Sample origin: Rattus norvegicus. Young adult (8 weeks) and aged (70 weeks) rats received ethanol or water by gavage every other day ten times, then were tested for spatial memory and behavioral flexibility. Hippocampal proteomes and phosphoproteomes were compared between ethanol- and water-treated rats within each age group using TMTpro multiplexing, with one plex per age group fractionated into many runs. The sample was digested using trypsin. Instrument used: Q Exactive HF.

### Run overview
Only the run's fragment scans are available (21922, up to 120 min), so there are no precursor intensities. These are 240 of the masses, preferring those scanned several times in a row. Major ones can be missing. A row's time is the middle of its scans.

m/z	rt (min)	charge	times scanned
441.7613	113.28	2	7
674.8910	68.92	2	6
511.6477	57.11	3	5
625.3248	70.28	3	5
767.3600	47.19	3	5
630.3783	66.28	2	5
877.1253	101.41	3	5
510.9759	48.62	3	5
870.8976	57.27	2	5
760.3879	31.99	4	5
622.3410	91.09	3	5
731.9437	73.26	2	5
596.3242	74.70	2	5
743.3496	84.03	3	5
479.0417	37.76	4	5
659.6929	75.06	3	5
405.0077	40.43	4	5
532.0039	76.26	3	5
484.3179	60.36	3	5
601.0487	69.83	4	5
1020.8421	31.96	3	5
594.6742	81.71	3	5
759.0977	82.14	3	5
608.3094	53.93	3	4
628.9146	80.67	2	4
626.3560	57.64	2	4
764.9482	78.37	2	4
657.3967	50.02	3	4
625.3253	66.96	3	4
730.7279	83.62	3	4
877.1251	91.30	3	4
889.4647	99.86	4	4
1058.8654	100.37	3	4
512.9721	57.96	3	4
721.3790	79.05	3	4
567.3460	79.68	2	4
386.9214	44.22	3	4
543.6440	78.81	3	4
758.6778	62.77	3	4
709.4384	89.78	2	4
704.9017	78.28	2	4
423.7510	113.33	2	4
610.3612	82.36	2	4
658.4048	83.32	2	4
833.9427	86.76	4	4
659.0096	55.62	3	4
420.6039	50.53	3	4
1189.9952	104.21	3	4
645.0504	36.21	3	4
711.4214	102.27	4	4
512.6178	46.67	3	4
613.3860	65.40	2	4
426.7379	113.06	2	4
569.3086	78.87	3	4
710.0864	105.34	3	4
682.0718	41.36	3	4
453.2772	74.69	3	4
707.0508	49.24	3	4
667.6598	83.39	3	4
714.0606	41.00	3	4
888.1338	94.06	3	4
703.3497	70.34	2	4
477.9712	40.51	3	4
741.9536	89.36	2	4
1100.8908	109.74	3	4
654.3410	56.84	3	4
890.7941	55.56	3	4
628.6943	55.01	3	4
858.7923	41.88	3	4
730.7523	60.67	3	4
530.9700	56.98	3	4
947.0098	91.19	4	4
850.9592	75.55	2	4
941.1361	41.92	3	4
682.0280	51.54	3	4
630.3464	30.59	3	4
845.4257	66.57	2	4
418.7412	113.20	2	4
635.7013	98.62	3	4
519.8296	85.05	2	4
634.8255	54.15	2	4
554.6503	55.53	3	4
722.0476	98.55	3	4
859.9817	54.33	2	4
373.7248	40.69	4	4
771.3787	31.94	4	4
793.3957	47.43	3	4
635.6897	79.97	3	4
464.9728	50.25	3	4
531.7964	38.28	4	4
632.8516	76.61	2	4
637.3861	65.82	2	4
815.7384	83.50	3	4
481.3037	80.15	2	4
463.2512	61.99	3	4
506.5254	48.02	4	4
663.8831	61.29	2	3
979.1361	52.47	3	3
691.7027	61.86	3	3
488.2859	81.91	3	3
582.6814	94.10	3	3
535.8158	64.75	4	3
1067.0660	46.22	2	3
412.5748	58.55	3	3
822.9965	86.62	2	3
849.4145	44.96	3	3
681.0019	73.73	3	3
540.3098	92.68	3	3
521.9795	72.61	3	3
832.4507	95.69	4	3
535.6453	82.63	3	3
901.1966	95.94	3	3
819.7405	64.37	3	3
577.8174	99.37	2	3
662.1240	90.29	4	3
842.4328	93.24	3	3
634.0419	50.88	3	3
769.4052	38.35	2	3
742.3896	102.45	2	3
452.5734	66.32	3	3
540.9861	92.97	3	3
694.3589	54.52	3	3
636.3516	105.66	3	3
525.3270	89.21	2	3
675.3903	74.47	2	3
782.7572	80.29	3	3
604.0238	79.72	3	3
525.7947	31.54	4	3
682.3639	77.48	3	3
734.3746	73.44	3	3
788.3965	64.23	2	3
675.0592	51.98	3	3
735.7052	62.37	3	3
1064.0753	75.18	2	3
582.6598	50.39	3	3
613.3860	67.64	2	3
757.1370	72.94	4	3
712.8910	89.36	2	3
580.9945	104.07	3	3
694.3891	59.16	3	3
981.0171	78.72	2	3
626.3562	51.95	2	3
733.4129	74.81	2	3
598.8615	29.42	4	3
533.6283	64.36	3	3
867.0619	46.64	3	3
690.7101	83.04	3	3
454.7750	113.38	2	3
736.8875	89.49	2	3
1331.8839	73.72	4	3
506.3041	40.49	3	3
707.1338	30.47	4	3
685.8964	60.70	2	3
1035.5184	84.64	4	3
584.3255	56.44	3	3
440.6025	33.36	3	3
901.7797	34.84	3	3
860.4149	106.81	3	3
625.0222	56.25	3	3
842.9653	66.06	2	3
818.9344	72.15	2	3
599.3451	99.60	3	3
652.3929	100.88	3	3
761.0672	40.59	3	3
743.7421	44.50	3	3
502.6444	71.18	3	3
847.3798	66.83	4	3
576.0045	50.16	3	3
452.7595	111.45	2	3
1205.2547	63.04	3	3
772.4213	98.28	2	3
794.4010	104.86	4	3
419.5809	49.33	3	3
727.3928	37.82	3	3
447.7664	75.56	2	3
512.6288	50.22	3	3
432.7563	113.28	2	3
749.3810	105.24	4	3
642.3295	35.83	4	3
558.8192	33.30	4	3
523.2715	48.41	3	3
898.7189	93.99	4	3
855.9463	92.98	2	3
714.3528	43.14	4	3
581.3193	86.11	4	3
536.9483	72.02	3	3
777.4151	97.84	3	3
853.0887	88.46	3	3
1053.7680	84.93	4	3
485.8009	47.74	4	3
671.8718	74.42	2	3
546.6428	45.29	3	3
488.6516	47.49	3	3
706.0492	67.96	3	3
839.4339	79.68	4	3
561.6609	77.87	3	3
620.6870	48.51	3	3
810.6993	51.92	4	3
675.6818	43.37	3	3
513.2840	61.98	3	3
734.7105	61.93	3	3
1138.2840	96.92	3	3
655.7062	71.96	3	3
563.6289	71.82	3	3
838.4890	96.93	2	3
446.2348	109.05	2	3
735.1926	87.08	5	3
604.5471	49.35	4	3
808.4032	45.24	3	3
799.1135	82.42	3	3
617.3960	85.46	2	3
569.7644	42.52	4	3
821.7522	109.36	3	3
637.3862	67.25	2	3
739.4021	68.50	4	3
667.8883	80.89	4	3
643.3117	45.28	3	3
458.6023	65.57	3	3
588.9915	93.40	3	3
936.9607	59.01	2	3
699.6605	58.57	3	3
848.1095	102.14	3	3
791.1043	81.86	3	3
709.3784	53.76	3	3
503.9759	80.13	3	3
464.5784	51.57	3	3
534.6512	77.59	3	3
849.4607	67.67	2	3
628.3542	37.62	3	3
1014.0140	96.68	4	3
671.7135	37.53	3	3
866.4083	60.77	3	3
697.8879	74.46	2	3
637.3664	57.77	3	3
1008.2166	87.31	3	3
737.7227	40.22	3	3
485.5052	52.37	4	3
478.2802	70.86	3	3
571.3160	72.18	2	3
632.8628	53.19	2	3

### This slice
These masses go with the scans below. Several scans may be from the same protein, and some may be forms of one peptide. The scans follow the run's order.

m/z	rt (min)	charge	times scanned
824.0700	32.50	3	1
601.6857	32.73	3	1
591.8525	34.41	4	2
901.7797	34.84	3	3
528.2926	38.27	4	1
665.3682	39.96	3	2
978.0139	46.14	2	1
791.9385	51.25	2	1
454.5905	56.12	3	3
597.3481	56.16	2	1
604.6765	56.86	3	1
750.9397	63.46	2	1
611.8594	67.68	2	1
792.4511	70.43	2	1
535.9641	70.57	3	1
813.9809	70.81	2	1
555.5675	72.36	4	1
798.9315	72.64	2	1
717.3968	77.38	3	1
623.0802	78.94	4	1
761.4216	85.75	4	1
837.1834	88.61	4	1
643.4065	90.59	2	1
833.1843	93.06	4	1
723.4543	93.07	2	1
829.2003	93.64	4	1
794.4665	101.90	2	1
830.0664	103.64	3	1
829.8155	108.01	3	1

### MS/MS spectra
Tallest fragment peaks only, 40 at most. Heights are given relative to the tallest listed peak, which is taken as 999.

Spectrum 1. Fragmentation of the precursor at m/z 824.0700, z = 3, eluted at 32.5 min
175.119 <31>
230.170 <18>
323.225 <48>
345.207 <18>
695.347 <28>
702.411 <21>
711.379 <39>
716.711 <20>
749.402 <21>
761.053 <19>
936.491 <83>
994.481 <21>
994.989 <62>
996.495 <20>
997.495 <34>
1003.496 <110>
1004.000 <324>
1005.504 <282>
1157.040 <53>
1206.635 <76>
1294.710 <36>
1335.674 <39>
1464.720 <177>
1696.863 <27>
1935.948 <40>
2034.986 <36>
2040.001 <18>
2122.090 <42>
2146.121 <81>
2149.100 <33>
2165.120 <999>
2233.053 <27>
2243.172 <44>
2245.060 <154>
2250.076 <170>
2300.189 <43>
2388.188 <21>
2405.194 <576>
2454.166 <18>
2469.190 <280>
Ions assigned: 175.12 is y1, 711.38 is y7, 936.49 is y9, 1206.64 is y11, 1335.67 is y12, 1464.72 is y13, 761.05 is y18^3, 2149.10 is y17-NH3
Proposed sequence: [+42.0106]-M[+15.9949]DPGK[+304.2071]DEENRPQPSGPPTR - highly likely
Source protein: ERCC excision repair 1, endonuclease non-catalytic subunit (Ercc1, A0ABK0LQQ1)

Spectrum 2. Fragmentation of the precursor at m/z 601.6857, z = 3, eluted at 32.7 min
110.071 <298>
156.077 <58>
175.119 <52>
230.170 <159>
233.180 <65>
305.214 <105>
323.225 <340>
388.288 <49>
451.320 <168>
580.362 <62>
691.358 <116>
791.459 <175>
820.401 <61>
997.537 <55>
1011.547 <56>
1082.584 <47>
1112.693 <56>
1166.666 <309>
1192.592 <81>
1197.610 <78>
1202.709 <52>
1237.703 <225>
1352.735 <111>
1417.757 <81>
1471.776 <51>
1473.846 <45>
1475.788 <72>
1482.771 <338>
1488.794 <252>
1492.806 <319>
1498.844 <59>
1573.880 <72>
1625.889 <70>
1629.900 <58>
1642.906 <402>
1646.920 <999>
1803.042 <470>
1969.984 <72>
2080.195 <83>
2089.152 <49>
Ions assigned: 451.32 is y1, 1112.69 is y4, 691.36 is b4, 1237.70 is b6, 1352.74 is b7, 1803.04 is p, 305.21 is whole tag
Proposed sequence: [+304.2071]-AEADK[+304.2071]NDK[+304.2071] - highly likely
Source protein: Heat shock protein HSP 90-alpha (Hsp90aa1, P82995) (or a close relative)

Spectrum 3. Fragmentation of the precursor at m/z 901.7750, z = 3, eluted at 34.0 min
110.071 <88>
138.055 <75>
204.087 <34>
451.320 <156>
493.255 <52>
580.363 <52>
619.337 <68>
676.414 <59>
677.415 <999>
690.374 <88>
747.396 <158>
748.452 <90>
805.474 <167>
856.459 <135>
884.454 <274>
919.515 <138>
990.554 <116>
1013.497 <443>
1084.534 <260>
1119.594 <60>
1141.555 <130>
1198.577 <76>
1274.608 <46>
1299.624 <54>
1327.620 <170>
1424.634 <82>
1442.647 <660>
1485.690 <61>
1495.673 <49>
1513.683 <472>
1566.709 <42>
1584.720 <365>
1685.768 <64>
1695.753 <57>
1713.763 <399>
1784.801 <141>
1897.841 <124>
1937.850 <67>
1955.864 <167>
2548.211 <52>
Ions assigned: 451.32 is y1, 580.36 is y2, 677.42 is y3, 748.45 is y4, 805.47 is y5, 919.52 is y6, 990.55 is y7, 1119.59 is y8, 619.34 is b3, 690.37 is b4, 747.40 is b5, 884.45 is b6, 1013.50 is b7, 1084.53 is b8, 1141.56 is b9, 1198.58 is b10, 1327.62 is b11, 1442.65 is b12, 1513.68 is b13, 1584.72 is b14, 1713.76 is b15, 1784.80 is b16, 1955.86 is b18, 1424.63 is b12-H2O, 1495.67 is b13-H2O, 1566.71 is b14-H2O, 1695.75 is b15-H2O, 1937.85 is b18-H2O, 856.46 is a6, 1299.62 is a11, 1485.69 is a13, 1685.77 is a15, 110.07 is Imm-H
Proposed sequence: [+304.2071]-GQEAGHEAGGEDAAEANGAPEK[+304.2071] - almost certain
Source protein: Cell growth-regulating nucleolar protein (Lyar, Q6AYK5)

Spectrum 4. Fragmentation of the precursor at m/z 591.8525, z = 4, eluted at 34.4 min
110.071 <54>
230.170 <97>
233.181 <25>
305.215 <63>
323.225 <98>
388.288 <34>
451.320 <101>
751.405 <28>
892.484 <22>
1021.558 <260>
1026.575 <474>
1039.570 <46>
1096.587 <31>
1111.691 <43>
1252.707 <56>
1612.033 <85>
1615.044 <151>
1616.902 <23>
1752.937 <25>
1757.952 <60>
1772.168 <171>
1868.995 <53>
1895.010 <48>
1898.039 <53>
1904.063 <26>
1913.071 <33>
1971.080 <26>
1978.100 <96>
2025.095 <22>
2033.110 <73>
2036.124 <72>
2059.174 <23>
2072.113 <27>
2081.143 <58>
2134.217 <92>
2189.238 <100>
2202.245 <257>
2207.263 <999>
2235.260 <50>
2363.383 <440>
Ions assigned: 451.32 is y1, 1252.71 is b6, 305.22 is whole tag
Proposed sequence: [+304.2071]-Q[+0.9840]K[+304.2071]AEADK[+304.2071]NDK[+304.2071] - less likely; [+304.2071]-QK[+304.2071]AEADK[+304.2071]N[+0.9840]DK[+304.2071] - less likely
Same sequence; the site is what is uncertain.
Source protein: Heat shock protein HSP 90-alpha (Hsp90aa1, P82995) (or a close relative), if the peptide is right

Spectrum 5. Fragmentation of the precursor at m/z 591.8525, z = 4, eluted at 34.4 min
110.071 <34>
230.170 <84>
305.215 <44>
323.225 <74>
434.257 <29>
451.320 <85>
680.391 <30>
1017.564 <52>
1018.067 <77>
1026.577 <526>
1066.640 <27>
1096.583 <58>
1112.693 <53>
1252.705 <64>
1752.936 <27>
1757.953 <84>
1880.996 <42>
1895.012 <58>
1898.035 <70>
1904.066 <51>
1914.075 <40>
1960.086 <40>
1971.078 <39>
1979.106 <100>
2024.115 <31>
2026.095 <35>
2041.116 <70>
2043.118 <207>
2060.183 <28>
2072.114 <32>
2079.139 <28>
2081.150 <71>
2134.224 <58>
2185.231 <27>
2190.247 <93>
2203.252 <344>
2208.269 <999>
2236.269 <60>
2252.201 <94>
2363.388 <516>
Against scan 2, the neutral mass is about 561.35 Da heavier. Recurring here: that scan's y1 and y4. Shifted by that mass: scan 2's b4 to 1252.71 (b6 here), b7 to 1914.08 (b9 here).
Ions assigned: 451.32 is y1, 680.39 is y3, 1112.69 is y4, 434.26 is b1, 1066.64 is b4, 1252.71 is b6, 1914.08 is b9, 305.22 is whole tag
Proposed sequence: [+304.2071]-Q[+0.9840]K[+304.2071]AEADK[+304.2071]NDK[+304.2071] - more likely than not
Source protein: Heat shock protein HSP 90-alpha (Hsp90aa1, P82995) (or a close relative), if the peptide is right

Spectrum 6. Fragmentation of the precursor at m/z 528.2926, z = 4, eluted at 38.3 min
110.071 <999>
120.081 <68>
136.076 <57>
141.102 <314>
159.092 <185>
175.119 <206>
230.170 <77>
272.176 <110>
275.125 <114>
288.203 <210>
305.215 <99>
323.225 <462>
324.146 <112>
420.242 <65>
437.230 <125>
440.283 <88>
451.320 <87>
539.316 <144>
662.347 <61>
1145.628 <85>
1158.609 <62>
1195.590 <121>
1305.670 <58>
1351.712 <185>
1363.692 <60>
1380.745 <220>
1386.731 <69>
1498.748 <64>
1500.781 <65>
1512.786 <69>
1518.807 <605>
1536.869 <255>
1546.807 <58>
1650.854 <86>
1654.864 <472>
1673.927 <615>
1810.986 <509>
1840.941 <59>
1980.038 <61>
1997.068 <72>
Ions assigned: nothing assigned
Proposed sequence: unidentified

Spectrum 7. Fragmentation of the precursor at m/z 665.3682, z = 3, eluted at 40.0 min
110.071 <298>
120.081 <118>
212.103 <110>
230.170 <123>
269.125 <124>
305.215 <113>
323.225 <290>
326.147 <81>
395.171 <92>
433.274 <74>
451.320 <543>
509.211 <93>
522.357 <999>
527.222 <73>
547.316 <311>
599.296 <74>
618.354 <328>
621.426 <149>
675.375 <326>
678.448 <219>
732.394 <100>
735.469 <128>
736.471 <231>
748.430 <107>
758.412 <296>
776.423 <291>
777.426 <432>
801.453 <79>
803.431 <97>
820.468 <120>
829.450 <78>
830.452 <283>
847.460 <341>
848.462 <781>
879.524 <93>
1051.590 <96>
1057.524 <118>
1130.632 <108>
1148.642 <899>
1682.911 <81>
Ions assigned: 451.32 is y1, 522.36 is y2, 621.43 is y3, 678.45 is y4, 735.47 is y5, 879.52 is y7, 433.27 is b2, 547.32 is b4, 618.35 is b5, 675.38 is b6, 776.42 is b7, 847.46 is b8, 758.41 is b7-H2O, 829.45 is b8-H2O, 748.43 is a7, 212.10 is PGG internal, 269.13 is PGGG internal, 326.15 is PGGGG internal, 305.22 is whole tag
Proposed sequence: [+304.2071]-GAGGAGTAPGGGGSGGVAK[+304.2071] - almost certain
Source protein: Src homology 2 domain containing F (Shf, F1M4K0)

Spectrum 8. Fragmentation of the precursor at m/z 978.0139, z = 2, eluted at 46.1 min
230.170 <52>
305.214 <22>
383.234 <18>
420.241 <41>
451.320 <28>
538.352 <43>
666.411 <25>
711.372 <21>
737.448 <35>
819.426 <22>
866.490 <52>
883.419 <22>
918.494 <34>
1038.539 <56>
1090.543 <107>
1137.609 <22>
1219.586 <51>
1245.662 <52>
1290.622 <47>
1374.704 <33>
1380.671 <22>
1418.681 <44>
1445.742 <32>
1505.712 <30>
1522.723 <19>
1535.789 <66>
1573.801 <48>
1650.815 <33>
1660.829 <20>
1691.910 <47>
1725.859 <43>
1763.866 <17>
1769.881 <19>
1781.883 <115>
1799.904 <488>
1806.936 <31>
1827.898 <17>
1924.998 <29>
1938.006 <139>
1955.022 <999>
Ions assigned: nothing assigned
Proposed sequence: unknown

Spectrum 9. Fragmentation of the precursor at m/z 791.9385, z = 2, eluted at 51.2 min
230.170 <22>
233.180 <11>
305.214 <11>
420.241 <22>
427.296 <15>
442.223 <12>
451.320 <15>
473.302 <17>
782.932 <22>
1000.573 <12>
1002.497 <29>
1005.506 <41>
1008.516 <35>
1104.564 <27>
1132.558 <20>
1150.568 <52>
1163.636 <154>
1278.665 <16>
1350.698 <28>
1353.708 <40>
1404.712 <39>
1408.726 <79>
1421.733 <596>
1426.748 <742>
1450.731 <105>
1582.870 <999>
Ions assigned: nothing assigned
Proposed sequence: unidentified

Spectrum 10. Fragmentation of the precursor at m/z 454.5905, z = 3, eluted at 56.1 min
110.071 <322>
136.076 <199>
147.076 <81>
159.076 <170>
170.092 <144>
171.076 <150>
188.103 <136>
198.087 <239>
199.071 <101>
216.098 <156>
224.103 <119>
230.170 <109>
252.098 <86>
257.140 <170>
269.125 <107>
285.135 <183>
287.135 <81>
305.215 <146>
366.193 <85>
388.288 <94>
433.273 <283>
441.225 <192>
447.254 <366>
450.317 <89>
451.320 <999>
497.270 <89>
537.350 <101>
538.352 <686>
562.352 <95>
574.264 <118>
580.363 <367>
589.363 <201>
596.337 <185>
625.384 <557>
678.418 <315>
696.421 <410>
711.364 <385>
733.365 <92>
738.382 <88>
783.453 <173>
Ions assigned: 451.32 is y1, 580.36 is y2, 285.14 is b2, 441.23 is b4, 562.35 is y2-H2O, 366.19 is b3-H2O, 257.14 is a2, 110.07 is Imm-H, 305.22 is whole tag
Proposed sequence: HFVGMLPEK[+304.2071] - almost certain
Source protein: Destrin (Dstn, Q7M0E3)

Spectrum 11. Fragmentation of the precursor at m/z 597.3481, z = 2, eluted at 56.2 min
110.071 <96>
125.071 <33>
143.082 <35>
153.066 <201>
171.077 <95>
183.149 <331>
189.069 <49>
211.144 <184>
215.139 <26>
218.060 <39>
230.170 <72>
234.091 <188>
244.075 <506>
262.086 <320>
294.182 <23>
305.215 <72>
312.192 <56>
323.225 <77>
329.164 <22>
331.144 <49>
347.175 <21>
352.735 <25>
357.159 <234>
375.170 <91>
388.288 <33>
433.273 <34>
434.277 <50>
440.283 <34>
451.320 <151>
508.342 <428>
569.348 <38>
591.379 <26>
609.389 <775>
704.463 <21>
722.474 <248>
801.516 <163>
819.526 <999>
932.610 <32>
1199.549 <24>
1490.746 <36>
Ions assigned: 451.32 is y1, 508.34 is y2, 609.39 is y3, 722.47 is y4, 819.53 is y5, 932.61 is y6, 262.09 is b2, 375.17 is b3, 591.38 is y3-H2O, 704.46 is y4-H2O, 352.74 is y4-H2O^2, 801.52 is y5-H2O, 244.08 is b2-H2O, 357.16 is b3-H2O, 234.09 is a2, 347.18 is a3, 183.15 is LP-CO internal, 211.14 is LP internal, 215.14 is TL internal, 294.18 is TLP-H2O internal, 312.19 is TLP internal, 305.22 is whole tag
Proposed sequence: C[+57.0215]TLPLTGK[+304.2071] - almost certain
Source protein: Succinyl-CoA:3-ketoacid coenzyme A transferase 1, mitochondrial (Oxct1, B2GV06)

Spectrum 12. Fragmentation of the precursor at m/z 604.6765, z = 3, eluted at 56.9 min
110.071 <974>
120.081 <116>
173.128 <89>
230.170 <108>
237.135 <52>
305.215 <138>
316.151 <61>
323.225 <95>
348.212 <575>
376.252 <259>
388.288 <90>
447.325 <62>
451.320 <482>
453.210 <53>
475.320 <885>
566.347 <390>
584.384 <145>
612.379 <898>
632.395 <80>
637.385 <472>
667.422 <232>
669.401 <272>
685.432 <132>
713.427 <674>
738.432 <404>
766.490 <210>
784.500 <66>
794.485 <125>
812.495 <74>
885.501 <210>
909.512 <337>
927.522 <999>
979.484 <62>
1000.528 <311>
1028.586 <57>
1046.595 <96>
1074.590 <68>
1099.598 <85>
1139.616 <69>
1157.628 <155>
Ions assigned: 451.32 is y1, 566.35 is y2, 637.39 is y3, 738.43 is y4, 885.50 is y5, 1000.53 is y6, 1099.60 is y7, 376.25 is b1, 475.32 is b2, 612.38 is b3, 713.43 is b4, 812.50 is b5, 927.52 is b6, 1074.59 is b7, 348.21 is b4-H2O^2, 794.49 is b5-H2O, 909.51 is b6-H2O, 1157.63 is b8-H2O, 447.33 is a2, 584.38 is a3, 685.43 is a4, 784.50 is a5, 1046.60 is a7, 237.14 is VH internal, 316.15 is TVD internal, 453.21 is HTVD internal, 110.07 is Imm-H, 120.08 is Imm-F, 305.22 is whole tag
Proposed sequence: [+304.2071]-AVHTVDFTADK[+304.2071] - almost certain
Source protein: U3 small nucleolar RNA-associated protein 15 homolog (Utp15, A2RRU3)

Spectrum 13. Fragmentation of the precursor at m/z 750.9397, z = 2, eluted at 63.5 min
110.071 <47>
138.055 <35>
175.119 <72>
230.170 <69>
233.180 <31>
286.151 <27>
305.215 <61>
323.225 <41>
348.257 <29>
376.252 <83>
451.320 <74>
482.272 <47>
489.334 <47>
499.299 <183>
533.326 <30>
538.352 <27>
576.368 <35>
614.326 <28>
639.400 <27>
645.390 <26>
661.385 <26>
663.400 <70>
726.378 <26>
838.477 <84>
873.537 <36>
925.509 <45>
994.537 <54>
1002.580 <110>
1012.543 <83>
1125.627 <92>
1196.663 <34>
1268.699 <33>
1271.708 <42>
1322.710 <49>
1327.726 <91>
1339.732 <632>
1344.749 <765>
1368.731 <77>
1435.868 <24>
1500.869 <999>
Ions assigned: 175.12 is y1, 499.30 is y4, 838.48 is y7, 925.51 is y8, 1012.54 is y9, 1125.63 is y10, 376.25 is b1, 489.33 is b2, 576.37 is b3, 663.40 is b4, 873.54 is b6, 1002.58 is b7, 286.15 is y2-NH3, 482.27 is y4-NH3, 994.54 is y9-H2O, 645.39 is b4-H2O, 348.26 is a1, 1500.87 is p, 305.22 is whole tag
Proposed sequence: [+304.2071]-ALSSPIEPVQR - almost certain
Source protein: Proteasome subunit beta type-10 (Psmb10, Q4KM35)

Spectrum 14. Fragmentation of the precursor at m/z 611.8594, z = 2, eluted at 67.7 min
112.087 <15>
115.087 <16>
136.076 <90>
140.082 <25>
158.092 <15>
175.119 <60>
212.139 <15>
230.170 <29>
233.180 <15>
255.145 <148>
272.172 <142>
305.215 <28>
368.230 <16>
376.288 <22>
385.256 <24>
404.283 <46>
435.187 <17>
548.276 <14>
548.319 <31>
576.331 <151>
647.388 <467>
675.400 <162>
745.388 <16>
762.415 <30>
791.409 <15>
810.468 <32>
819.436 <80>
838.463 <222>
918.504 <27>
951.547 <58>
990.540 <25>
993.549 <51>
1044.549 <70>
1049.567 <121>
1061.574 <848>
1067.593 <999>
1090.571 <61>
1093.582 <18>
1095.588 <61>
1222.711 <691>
Ions assigned: 175.12 is y1, 272.17 is y2, 385.26 is y3, 548.32 is y4, 647.39 is y5, 762.42 is y6, 819.44 is y7, 404.28 is b1, 576.33 is b3, 675.40 is b4, 838.46 is b5, 951.55 is b6, 158.09 is y1-NH3, 255.15 is y2-NH3, 368.23 is y3-NH3, 745.39 is y6-NH3, 376.29 is a1, 810.47 is a5, 1222.71 is p, 435.19 is GDVY internal, 112.09 is Imm-R-NH3, 136.08 is Imm-Y, 305.22 is whole tag
Proposed sequence: [+304.2071]-VGDVYIPR - almost certain
Source protein: Serine/arginine-rich splicing factor 2 (Srsf2, Q6PDU1)

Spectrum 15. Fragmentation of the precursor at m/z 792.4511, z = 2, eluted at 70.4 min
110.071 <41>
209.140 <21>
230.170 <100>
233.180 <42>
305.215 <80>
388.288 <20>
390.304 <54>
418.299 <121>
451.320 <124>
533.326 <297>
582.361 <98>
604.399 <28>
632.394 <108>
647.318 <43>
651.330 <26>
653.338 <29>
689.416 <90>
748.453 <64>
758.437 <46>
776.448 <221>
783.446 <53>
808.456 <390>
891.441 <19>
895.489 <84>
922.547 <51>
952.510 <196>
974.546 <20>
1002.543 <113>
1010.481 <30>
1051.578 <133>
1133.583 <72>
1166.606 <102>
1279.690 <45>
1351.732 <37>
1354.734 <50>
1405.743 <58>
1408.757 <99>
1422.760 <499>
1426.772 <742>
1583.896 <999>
Ions assigned: 451.32 is y1, 582.36 is y2, 808.46 is y4, 895.49 is y5, 952.51 is y6, 1051.58 is y7, 1166.61 is y8, 418.30 is b1, 533.33 is b2, 632.39 is b3, 689.42 is b4, 776.45 is b5, 1002.54 is b7, 1133.58 is b8, 758.44 is b5-H2O, 390.30 is a1, 604.40 is a3, 748.45 is a5, 974.55 is a7, 783.45 is p-H2O^2, 1583.90 is p, 305.22 is whole tag
Proposed sequence: [+304.2071]-LDVGSPEMK[+304.2071] - almost certain
Source protein: B-cell receptor-associated protein (Bcap31, A0A0G2JXK2)

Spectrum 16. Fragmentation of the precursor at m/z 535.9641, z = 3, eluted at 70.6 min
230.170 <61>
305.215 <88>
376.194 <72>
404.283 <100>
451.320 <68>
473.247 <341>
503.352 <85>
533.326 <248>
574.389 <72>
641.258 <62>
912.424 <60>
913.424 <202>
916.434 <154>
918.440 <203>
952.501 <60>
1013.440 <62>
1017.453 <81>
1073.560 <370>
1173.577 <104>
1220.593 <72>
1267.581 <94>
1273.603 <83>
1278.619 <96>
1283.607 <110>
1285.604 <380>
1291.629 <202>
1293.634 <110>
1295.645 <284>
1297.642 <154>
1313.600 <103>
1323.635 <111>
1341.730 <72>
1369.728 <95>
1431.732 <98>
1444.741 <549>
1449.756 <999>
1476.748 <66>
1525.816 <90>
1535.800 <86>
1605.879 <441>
Ions assigned: nothing assigned
Proposed sequence: no confident match

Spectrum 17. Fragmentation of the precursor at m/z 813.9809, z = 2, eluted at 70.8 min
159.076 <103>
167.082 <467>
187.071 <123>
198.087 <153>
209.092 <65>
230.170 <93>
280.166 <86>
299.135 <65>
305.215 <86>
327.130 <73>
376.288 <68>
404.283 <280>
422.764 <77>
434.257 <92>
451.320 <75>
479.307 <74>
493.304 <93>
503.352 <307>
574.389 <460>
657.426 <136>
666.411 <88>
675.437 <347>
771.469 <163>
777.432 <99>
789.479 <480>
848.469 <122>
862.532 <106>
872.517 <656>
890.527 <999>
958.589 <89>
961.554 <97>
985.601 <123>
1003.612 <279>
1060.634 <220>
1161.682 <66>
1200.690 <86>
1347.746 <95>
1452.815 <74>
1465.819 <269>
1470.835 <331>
Ions assigned: 451.32 is y1, 666.41 is y3, 434.26 is b1, 777.43 is b4, 848.47 is b5, 961.55 is b6, 305.22 is whole tag
Proposed sequence: [+304.2071]-ELTEALNTK[+304.2071] - highly likely
Source protein: Frataxin, mitochondrial (Fxn, D3ZYW7)

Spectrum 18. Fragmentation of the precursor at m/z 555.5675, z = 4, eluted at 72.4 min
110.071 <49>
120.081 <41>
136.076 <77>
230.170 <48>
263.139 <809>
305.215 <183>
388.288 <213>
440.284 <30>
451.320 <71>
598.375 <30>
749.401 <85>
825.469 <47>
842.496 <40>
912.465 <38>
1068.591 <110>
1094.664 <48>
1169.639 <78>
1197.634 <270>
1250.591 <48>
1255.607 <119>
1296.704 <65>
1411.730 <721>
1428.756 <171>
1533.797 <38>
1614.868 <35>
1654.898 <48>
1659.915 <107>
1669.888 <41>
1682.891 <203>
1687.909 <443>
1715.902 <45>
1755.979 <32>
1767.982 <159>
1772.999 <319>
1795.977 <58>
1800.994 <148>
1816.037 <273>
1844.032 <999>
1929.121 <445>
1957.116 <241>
Ions assigned: 263.14 is y2, 598.38 is b2, 842.50 is b4, 1068.59 is b6, 1197.63 is b7, 1296.70 is b8, 1411.73 is b9, 1844.03 is b10, 1957.12 is b11, 825.47 is b4-NH3, 1169.64 is a7, 1816.04 is a10, 1929.12 is a11, 110.07 is Imm-H, 120.08 is Imm-F, 305.22 is whole tag
Proposed sequence: [+304.2071]-HRPFPEEVDK[+304.2071]IPF - almost certain
Source protein: Ral GTPase-activating protein subunit beta (Ralgapb, P86410)

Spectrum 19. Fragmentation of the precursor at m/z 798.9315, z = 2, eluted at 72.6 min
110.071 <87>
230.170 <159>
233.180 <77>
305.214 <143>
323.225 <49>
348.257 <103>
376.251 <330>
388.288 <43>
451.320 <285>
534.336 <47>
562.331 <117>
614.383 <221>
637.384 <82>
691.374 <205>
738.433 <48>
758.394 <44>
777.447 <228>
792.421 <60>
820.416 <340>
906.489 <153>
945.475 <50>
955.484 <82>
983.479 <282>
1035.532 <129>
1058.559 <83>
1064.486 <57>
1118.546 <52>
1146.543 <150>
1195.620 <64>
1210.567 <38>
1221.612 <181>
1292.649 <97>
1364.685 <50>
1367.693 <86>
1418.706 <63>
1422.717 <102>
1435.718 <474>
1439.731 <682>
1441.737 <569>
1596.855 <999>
Ions assigned: 451.32 is y1, 614.38 is y2, 777.45 is y3, 906.49 is y4, 1035.53 is y5, 1221.61 is y6, 376.25 is b1, 562.33 is b2, 691.37 is b3, 820.42 is b4, 983.48 is b5, 1146.54 is b6, 348.26 is a1, 534.34 is a2, 792.42 is a4, 955.48 is a5, 1118.55 is a6, 1596.86 is p, 305.21 is whole tag
Proposed sequence: [+304.2071]-AWEEYYK[+304.2071] - almost certain
Source protein: Far upstream element-binding protein 2 (Khsrp, Q99PF5) (or a close relative)

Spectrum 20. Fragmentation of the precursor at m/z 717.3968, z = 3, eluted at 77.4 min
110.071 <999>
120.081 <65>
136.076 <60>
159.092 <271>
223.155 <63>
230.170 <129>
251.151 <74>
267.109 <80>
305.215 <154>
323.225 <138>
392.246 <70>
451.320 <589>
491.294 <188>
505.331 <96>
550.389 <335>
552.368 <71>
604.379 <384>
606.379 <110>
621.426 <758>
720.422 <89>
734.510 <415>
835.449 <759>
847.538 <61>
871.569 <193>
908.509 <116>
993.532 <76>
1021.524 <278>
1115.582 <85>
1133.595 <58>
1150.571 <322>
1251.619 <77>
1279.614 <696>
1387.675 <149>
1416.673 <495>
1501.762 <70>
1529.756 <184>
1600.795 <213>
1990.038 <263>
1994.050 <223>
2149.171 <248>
Ions assigned: 451.32 is y1, 550.39 is y2, 621.43 is y3, 734.51 is y4, 871.57 is y5, 392.25 is b1, 505.33 is b2, 606.38 is b3, 720.42 is b4, 835.45 is b5, 1021.52 is b6, 1150.57 is b7, 1279.61 is b8, 1416.67 is b9, 1529.76 is b10, 1600.80 is b11, 993.53 is a6, 1251.62 is a8, 1501.76 is a10, 223.16 is HL-CO internal, 251.15 is HL internal, 267.11 is EH internal, 110.07 is Imm-H, 159.09 is Imm-W, 305.22 is whole tag
Proposed sequence: [+304.2071]-SLTNDWEEHLAVK[+304.2071] - almost certain
Source protein: Heat shock protein HSP 90-alpha (Hsp90aa1, P82995)

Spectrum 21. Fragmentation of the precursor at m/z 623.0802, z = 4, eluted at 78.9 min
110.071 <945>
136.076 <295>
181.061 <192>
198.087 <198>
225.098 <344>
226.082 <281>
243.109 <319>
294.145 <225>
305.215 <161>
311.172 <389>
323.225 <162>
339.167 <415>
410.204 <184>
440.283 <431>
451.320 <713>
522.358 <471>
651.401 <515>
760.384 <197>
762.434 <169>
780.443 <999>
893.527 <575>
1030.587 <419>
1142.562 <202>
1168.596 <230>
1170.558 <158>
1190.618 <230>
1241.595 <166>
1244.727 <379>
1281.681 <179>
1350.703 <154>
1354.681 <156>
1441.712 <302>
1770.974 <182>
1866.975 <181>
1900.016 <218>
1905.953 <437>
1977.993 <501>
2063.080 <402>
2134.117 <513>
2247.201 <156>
Ions assigned: 451.32 is y1, 522.36 is y2, 651.40 is y3, 780.44 is y4, 893.53 is y5, 1030.59 is y6, 1190.62 is y7, 762.43 is y4-H2O, 1168.60 is b7-H2O, 1281.68 is b8-H2O, 1441.71 is b9-H2O, 110.07 is Imm-H, 136.08 is Imm-Y, 305.22 is whole tag
Proposed sequence: [+304.2071]-QNIAYEYLC[+57.0215]HLEEAK[+304.2071] - almost certain
Source protein: IQ motif containing GTPase activating protein 2 (Iqgap2, A0A8I6AM38)

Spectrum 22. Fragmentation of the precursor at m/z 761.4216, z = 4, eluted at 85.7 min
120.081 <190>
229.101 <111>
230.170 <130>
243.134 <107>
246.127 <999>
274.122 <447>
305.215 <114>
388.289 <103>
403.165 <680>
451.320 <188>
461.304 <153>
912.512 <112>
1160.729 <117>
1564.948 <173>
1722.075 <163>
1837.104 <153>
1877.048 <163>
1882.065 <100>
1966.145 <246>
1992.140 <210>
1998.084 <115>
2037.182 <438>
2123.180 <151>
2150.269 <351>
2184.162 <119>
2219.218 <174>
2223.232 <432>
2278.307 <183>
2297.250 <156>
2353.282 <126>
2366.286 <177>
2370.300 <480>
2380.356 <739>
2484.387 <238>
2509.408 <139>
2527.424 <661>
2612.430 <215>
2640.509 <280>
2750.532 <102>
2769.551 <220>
Ions assigned: 451.32 is y1, 1160.73 is y4, 1722.08 is y6, 1837.10 is y7, 1966.15 is y8, 2037.18 is y9, 2150.27 is y10, 2380.36 is y12, 2527.42 is y13, 2640.51 is y14, 2769.55 is y15, 274.12 is b2, 403.17 is b3, 2509.41 is y13-H2O, 246.13 is a2, 243.13 is LE internal, 120.08 is Imm-F, 305.22 is whole tag
Proposed sequence: C[+57.0215]LELFTELAEDK[+304.2071]ENYK[+304.2071]K[+304.2071] - almost certain
Source protein: Heat shock protein HSP 90-alpha (Hsp90aa1, P82995)

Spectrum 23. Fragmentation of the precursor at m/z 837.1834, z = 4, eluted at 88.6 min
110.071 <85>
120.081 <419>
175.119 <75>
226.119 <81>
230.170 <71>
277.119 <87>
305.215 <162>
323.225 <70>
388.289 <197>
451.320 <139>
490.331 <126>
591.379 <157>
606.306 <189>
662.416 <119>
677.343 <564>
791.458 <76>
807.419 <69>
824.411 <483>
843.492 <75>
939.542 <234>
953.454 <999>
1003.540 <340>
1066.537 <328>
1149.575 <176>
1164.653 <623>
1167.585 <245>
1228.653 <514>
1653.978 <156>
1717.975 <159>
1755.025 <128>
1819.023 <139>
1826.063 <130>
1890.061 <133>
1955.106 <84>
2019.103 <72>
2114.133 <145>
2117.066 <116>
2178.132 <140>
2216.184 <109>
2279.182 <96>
Ions assigned: 175.12 is y1, 807.42 is y6, 1003.54 is y8, 1228.65 is y10, 1717.98 is y12, 1819.02 is y13, 1890.06 is y14, 2019.10 is y15, 606.31 is b3, 677.34 is b4, 824.41 is b5, 953.45 is b6, 1066.54 is b7, 1167.59 is b8, 939.54 is y8-CH4SO, 1164.65 is y10-CH4SO, 1653.98 is y12-CH4SO, 1755.03 is y13-CH4SO, 1826.06 is y14-CH4SO, 1955.11 is y15-CH4SO, 2216.18 is y17-CH4SO, 1149.58 is b8-H2O, 226.12 is PQ internal, 277.12 is FE internal, 490.33 is GK[+304.2071] internal, 591.38 is TGK[+304.2071] internal, 662.42 is ATGK[+304.2071] internal, 120.08 is Imm-F, 305.22 is whole tag
Proposed sequence: [+304.2071]-EGDAFELTC[+57.0215]EATGK[+304.2071]PQPVM[+15.9949]VTWVR - almost certain
Source protein: Cell adhesion molecule 1 (Cadm1, Q6AYP5)

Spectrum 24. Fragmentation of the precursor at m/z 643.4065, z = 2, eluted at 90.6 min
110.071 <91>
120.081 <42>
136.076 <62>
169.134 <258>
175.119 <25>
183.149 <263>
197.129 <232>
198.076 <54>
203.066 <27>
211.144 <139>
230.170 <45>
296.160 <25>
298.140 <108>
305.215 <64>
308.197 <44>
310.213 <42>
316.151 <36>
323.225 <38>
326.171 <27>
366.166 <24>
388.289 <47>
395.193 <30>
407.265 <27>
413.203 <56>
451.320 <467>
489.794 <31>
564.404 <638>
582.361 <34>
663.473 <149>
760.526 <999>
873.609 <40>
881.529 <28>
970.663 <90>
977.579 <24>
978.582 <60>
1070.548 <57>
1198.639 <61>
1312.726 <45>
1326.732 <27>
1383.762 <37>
Ions assigned: 451.32 is y1, 564.40 is y2, 663.47 is y3, 760.53 is y4, 873.61 is y5, 970.66 is y6, 203.07 is b2, 316.15 is b3, 413.20 is b4, 298.14 is b3-H2O, 395.19 is b4-H2O, 169.13 is PV-CO internal, 183.15 is IP-CO internal, 197.13 is PV internal, 211.14 is IP internal, 308.20 is PLP internal, 310.21 is LPV internal, 407.27 is PLPV internal, 305.22 is whole tag
Proposed sequence: DSIPLPVIK[+304.2071] - almost certain
Source protein: Ral GTPase-activating protein subunit beta (Ralgapb, P86410)

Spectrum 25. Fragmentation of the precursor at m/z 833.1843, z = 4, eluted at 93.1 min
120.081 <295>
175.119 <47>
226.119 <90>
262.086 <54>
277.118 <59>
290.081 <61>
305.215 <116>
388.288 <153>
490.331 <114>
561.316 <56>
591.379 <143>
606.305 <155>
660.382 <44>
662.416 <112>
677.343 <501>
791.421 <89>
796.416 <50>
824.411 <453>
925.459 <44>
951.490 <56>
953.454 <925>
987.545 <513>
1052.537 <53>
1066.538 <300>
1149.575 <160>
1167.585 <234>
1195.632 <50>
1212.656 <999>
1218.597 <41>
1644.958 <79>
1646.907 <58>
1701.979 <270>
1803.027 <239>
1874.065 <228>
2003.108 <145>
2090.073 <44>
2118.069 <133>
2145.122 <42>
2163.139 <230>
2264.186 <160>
Compared with scan 23, the neutral mass is about 16.00 Da lighter. Recurring here: that scan's b3, b4, b5, b6, b7, b8 and y1. Shifted by that mass: scan 23's y6 to 791.42, y8 to 987.55, y10 to 1212.66, y12 to 1701.98, y13 to 1803.03.
Ions assigned: 175.12 is y1, 561.32 is y4, 660.38 is y5, 791.42 is y6, 987.55 is y8, 1212.66 is y10, 1644.96 is y11, 1701.98 is y12, 1803.03 is y13, 1874.07 is y14, 2003.11 is y15, 2163.14 is y16, 2264.19 is y17, 606.31 is b3, 677.34 is b4, 824.41 is b5, 953.45 is b6, 1066.54 is b7, 1167.59 is b8, 2118.07 is b14, 1195.63 is y10-NH3, 2145.12 is y16-H2O, 1149.58 is b8-H2O, 796.42 is a5, 925.46 is a6, 2090.07 is a14, 226.12 is PQ internal, 262.09 is TC[+57.0215] internal, 277.12 is FE internal, 290.08 is C[+57.0215]E internal, 490.33 is GK[+304.2071] internal, 591.38 is TGK[+304.2071] internal, 662.42 is ATGK[+304.2071] internal, 120.08 is Imm-F, 305.22 is whole tag
Proposed sequence: [+304.2071]-EGDAFELTC[+57.0215]EATGK[+304.2071]PQPVMVTWVR - almost certain
Source protein: Cell adhesion molecule 1 (Cadm1, Q6AYP5)

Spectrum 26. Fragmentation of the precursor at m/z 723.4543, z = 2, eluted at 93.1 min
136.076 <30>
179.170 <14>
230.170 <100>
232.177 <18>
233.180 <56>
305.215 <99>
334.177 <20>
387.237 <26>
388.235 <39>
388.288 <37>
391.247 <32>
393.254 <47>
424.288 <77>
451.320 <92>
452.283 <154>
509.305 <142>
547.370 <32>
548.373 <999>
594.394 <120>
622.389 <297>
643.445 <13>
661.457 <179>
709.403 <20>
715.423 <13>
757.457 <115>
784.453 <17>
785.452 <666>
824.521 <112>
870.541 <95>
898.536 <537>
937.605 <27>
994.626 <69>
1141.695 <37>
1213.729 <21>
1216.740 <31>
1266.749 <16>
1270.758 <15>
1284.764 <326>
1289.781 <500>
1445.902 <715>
Ions assigned: 451.32 is y1, 548.37 is y2, 661.46 is y3, 824.52 is y4, 937.61 is y5, 994.63 is y6, 452.28 is b1, 509.31 is b2, 622.39 is b3, 785.45 is b4, 898.54 is b5, 643.45 is y3-H2O, 424.29 is a1, 594.39 is a3, 757.46 is a4, 870.54 is a5, 1445.90 is p, 334.18 is GLY internal, 136.08 is Imm-Y, 305.22 is whole tag
Proposed sequence: [+304.2071]-FGLYLPK[+304.2071] - almost certain
Source protein: Electrogenic aspartate/glutamate antiporter SLC25A12, mitochondrial (Slc25a12, F1LX07)

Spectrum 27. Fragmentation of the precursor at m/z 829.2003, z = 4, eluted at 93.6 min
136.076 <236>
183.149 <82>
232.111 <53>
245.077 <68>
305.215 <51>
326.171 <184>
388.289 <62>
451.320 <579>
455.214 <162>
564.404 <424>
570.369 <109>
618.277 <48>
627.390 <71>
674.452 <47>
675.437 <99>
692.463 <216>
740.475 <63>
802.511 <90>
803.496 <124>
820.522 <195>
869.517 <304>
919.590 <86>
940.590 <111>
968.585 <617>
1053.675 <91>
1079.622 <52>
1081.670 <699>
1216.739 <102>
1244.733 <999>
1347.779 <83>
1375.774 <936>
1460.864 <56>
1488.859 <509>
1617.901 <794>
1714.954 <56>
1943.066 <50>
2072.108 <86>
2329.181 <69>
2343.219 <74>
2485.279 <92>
Ions assigned: 451.32 is y1, 564.40 is y2, 692.46 is y3, 820.52 is y4, 919.59 is y5, 1079.62 is y6, 570.37 is b2, 627.39 is b3, 740.48 is b4, 869.52 is b5, 968.59 is b6, 1081.67 is b7, 1244.73 is b8, 1375.77 is b9, 1488.86 is b10, 1617.90 is b11, 1714.95 is b12, 1943.07 is b14, 2072.11 is b15, 674.45 is y3-H2O, 675.44 is y3-NH3, 802.51 is y4-H2O, 803.50 is y4-NH3, 2329.18 is y16-NH3, 940.59 is a6, 1053.68 is a7, 1216.74 is a8, 1347.78 is a9, 1460.86 is a10, 245.08 is DE internal, 326.17 is PID internal, 455.21 is EPID internal, 618.28 is PIDEY internal, 136.08 is Imm-Y, 305.22 is whole tag
Proposed sequence: K[+304.2071]HGLEVIYMIEPIDEYC[+57.0215]VQQLK[+304.2071] - almost certain
Source protein: Heat shock protein HSP 90-alpha (Hsp90aa1, P82995)

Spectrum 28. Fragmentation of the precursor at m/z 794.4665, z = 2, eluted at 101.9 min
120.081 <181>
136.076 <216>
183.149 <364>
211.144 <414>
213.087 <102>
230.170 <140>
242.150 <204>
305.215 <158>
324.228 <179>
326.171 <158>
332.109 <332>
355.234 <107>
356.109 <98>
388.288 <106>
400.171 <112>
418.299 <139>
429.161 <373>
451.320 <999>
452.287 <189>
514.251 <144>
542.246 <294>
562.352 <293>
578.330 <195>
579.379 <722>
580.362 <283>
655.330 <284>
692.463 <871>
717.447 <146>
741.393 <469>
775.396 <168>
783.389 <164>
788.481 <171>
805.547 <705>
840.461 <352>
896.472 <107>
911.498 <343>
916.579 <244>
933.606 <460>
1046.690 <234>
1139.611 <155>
Ions assigned: 451.32 is y1, 579.38 is y2, 692.46 is y3, 805.55 is y4, 933.61 is y5, 1046.69 is y6, 332.11 is b3, 429.16 is b4, 542.25 is b5, 655.33 is b6, 783.39 is b7, 896.47 is b8, 562.35 is y2-NH3, 916.58 is y5-NH3, 514.25 is a5, 183.15 is PL-CO internal, 211.14 is PL internal, 213.09 is DP internal, 242.15 is LQ internal, 324.23 is PLL internal, 326.17 is DPL internal, 355.23 is LLQ internal, 452.29 is PLLQ internal, 305.22 is whole tag
Proposed sequence: TDDPLLQLLQK[+304.2071] - almost certain
Source protein: m7GpppX diphosphatase (Dcps, A0A8J8XPQ6)

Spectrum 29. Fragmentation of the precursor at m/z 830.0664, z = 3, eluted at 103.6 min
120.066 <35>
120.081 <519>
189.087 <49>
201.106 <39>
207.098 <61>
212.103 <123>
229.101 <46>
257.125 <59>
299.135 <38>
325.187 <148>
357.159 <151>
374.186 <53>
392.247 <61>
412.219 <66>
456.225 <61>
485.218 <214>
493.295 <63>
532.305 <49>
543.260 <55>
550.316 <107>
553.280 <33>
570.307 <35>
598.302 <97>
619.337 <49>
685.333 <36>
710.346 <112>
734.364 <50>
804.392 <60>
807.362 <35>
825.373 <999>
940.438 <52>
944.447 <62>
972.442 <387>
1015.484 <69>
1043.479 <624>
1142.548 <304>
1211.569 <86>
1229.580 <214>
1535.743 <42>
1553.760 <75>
Ions assigned: 120.07 is y1, 207.10 is y2, 804.39 is y7, 392.25 is b1, 493.30 is b2, 550.32 is b3, 710.35 is b4, 825.37 is b5, 972.44 is b6, 1043.48 is b7, 1142.55 is b8, 1229.58 is b9, 1553.76 is b12, 189.09 is y2-H2O, 532.31 is b3-H2O, 807.36 is b5-H2O, 1211.57 is b9-H2O, 1535.74 is b12-H2O, 944.45 is a6, 1015.48 is a7, 201.11 is MP-CO internal, 212.10 is PN internal, 229.10 is MP internal, 257.13 is QQ internal, 299.14 is SPN internal, 325.19 is PNL internal, 357.16 is PMQ internal, 412.22 is SPNL internal, 456.23 is PNLM internal, 485.22 is PMQQ internal, 553.28 is PNLMP internal, 598.30 is PMQQI internal, 685.33 is PMQQIS internal, 120.08 is Imm-F
Proposed sequence: [+304.2071]-STGC[+57.0215]DFAVSPNLMPMQQIST - almost certain
Source protein: Succinyl-CoA:3-ketoacid coenzyme A transferase 1, mitochondrial (Oxct1, B2GV06)

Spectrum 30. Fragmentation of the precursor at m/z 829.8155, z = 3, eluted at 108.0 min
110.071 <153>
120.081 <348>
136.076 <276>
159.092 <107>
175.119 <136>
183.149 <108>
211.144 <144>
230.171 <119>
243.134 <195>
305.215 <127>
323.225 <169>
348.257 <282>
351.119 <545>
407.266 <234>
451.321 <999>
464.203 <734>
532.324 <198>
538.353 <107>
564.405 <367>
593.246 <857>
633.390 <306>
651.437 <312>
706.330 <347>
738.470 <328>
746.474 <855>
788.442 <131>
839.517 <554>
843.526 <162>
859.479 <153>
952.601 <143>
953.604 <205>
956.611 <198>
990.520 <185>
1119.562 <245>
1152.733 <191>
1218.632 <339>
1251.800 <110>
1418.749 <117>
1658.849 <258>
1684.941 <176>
Ions assigned: 175.12 is y1, 532.32 is y4, 788.44 is y6, 859.48 is y7, 990.52 is y8, 1119.56 is y9, 1218.63 is y10, 1418.75 is y12, 633.39 is b3, 746.47 is b4, 843.53 is b5, 956.61 is b6, 1152.73 is b8-H2O, 1251.80 is b9-H2O, 120.08 is Imm-F, 305.22 is whole tag
Proposed sequence: [+304.2071]-TINIPLLTVVEMAQQPFLR - almost certain
Source protein: Lysosome membrane protein 2 (Scarb2, P27615)

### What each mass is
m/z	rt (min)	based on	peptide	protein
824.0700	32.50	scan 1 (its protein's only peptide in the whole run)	[+42.0106]-M[+15.9949]DPGK[+304.2071]DEENRPQPSGPPTR	Ercc1 (rests on one peptide)
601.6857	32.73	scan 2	[+304.2071]-AEADK[+304.2071]NDK[+304.2071]	Hsp90aa1 (or a close relative)
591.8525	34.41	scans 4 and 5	[+304.2071]-Q[+0.9840]K[+304.2071]AEADK[+304.2071]NDK[+304.2071] (uncertain)	Hsp90aa1 (or a close relative), if the peptide is right
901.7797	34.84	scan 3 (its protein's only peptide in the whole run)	[+304.2071]-GQEAGHEAGGEDAAEANGAPEK[+304.2071]	Lyar (rests on one peptide)
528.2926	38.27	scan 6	not assigned	-
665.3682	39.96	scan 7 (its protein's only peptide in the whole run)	[+304.2071]-GAGGAGTAPGGGGSGGVAK[+304.2071]	Shf (rests on one peptide)
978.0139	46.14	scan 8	not assigned	-
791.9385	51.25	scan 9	not assigned	-
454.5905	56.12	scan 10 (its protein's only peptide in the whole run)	HFVGMLPEK[+304.2071]	Dstn (rests on one peptide)
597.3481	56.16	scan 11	C[+57.0215]TLPLTGK[+304.2071]	Oxct1
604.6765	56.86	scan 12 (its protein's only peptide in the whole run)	[+304.2071]-AVHTVDFTADK[+304.2071]	Utp15 (rests on one peptide)
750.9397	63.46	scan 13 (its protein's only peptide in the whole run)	[+304.2071]-ALSSPIEPVQR	Psmb10 (rests on one peptide)
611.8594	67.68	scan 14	[+304.2071]-VGDVYIPR	Srsf2
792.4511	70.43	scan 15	[+304.2071]-LDVGSPEMK[+304.2071]	Bcap31
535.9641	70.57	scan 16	not assigned	-
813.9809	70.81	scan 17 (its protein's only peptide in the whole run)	[+304.2071]-ELTEALNTK[+304.2071]	Fxn (rests on one peptide)
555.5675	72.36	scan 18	[+304.2071]-HRPFPEEVDK[+304.2071]IPF	Ralgapb
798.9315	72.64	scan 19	[+304.2071]-AWEEYYK[+304.2071]	Khsrp (or a close relative)
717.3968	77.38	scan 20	[+304.2071]-SLTNDWEEHLAVK[+304.2071]	Hsp90aa1
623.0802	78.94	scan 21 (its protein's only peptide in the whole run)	[+304.2071]-QNIAYEYLC[+57.0215]HLEEAK[+304.2071]	Iqgap2 (rests on one peptide)
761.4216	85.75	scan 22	C[+57.0215]LELFTELAEDK[+304.2071]ENYK[+304.2071]K[+304.2071]	Hsp90aa1
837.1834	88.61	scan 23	[+304.2071]-EGDAFELTC[+57.0215]EATGK[+304.2071]PQPVM[+15.9949]VTWVR	Cadm1
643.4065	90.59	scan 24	DSIPLPVIK[+304.2071]	Ralgapb
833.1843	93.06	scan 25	[+304.2071]-EGDAFELTC[+57.0215]EATGK[+304.2071]PQPVMVTWVR	Cadm1
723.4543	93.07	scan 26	[+304.2071]-FGLYLPK[+304.2071]	Slc25a12
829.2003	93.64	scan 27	K[+304.2071]HGLEVIYMIEPIDEYC[+57.0215]VQQLK[+304.2071]	Hsp90aa1
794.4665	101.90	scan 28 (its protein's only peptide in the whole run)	TDDPLLQLLQK[+304.2071]	Dcps (rests on one peptide)
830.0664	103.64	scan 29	[+304.2071]-STGC[+57.0215]DFAVSPNLMPMQQIST	Oxct1
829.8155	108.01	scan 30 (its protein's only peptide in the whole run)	[+304.2071]-TINIPLLTVVEMAQQPFLR	Scarb2 (rests on one peptide)

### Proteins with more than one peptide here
- Scans 2, 20, 22 and 27: 4 peptides of Heat shock protein HSP 90-alpha (Hsp90aa1, P82995). These scans cover residues 316-328, 421-437, 514-535 and 651-658 of its 733 residues. 1 of the peptides could also come from a close relative. Scans 4 and 5 may belong here too.
- Scans 11 and 29: 2 peptides of Succinyl-CoA:3-ketoacid coenzyme A transferase 1, mitochondrial (Oxct1, B2GV06). These scans cover residues 456-463 and 501-520 of its 520 residues.
- Scans 18 and 24: 2 peptides of Ral GTPase-activating protein subunit beta (Ralgapb, P86410). These scans cover residues 102-110 and 1014-1026 of its 1484 residues.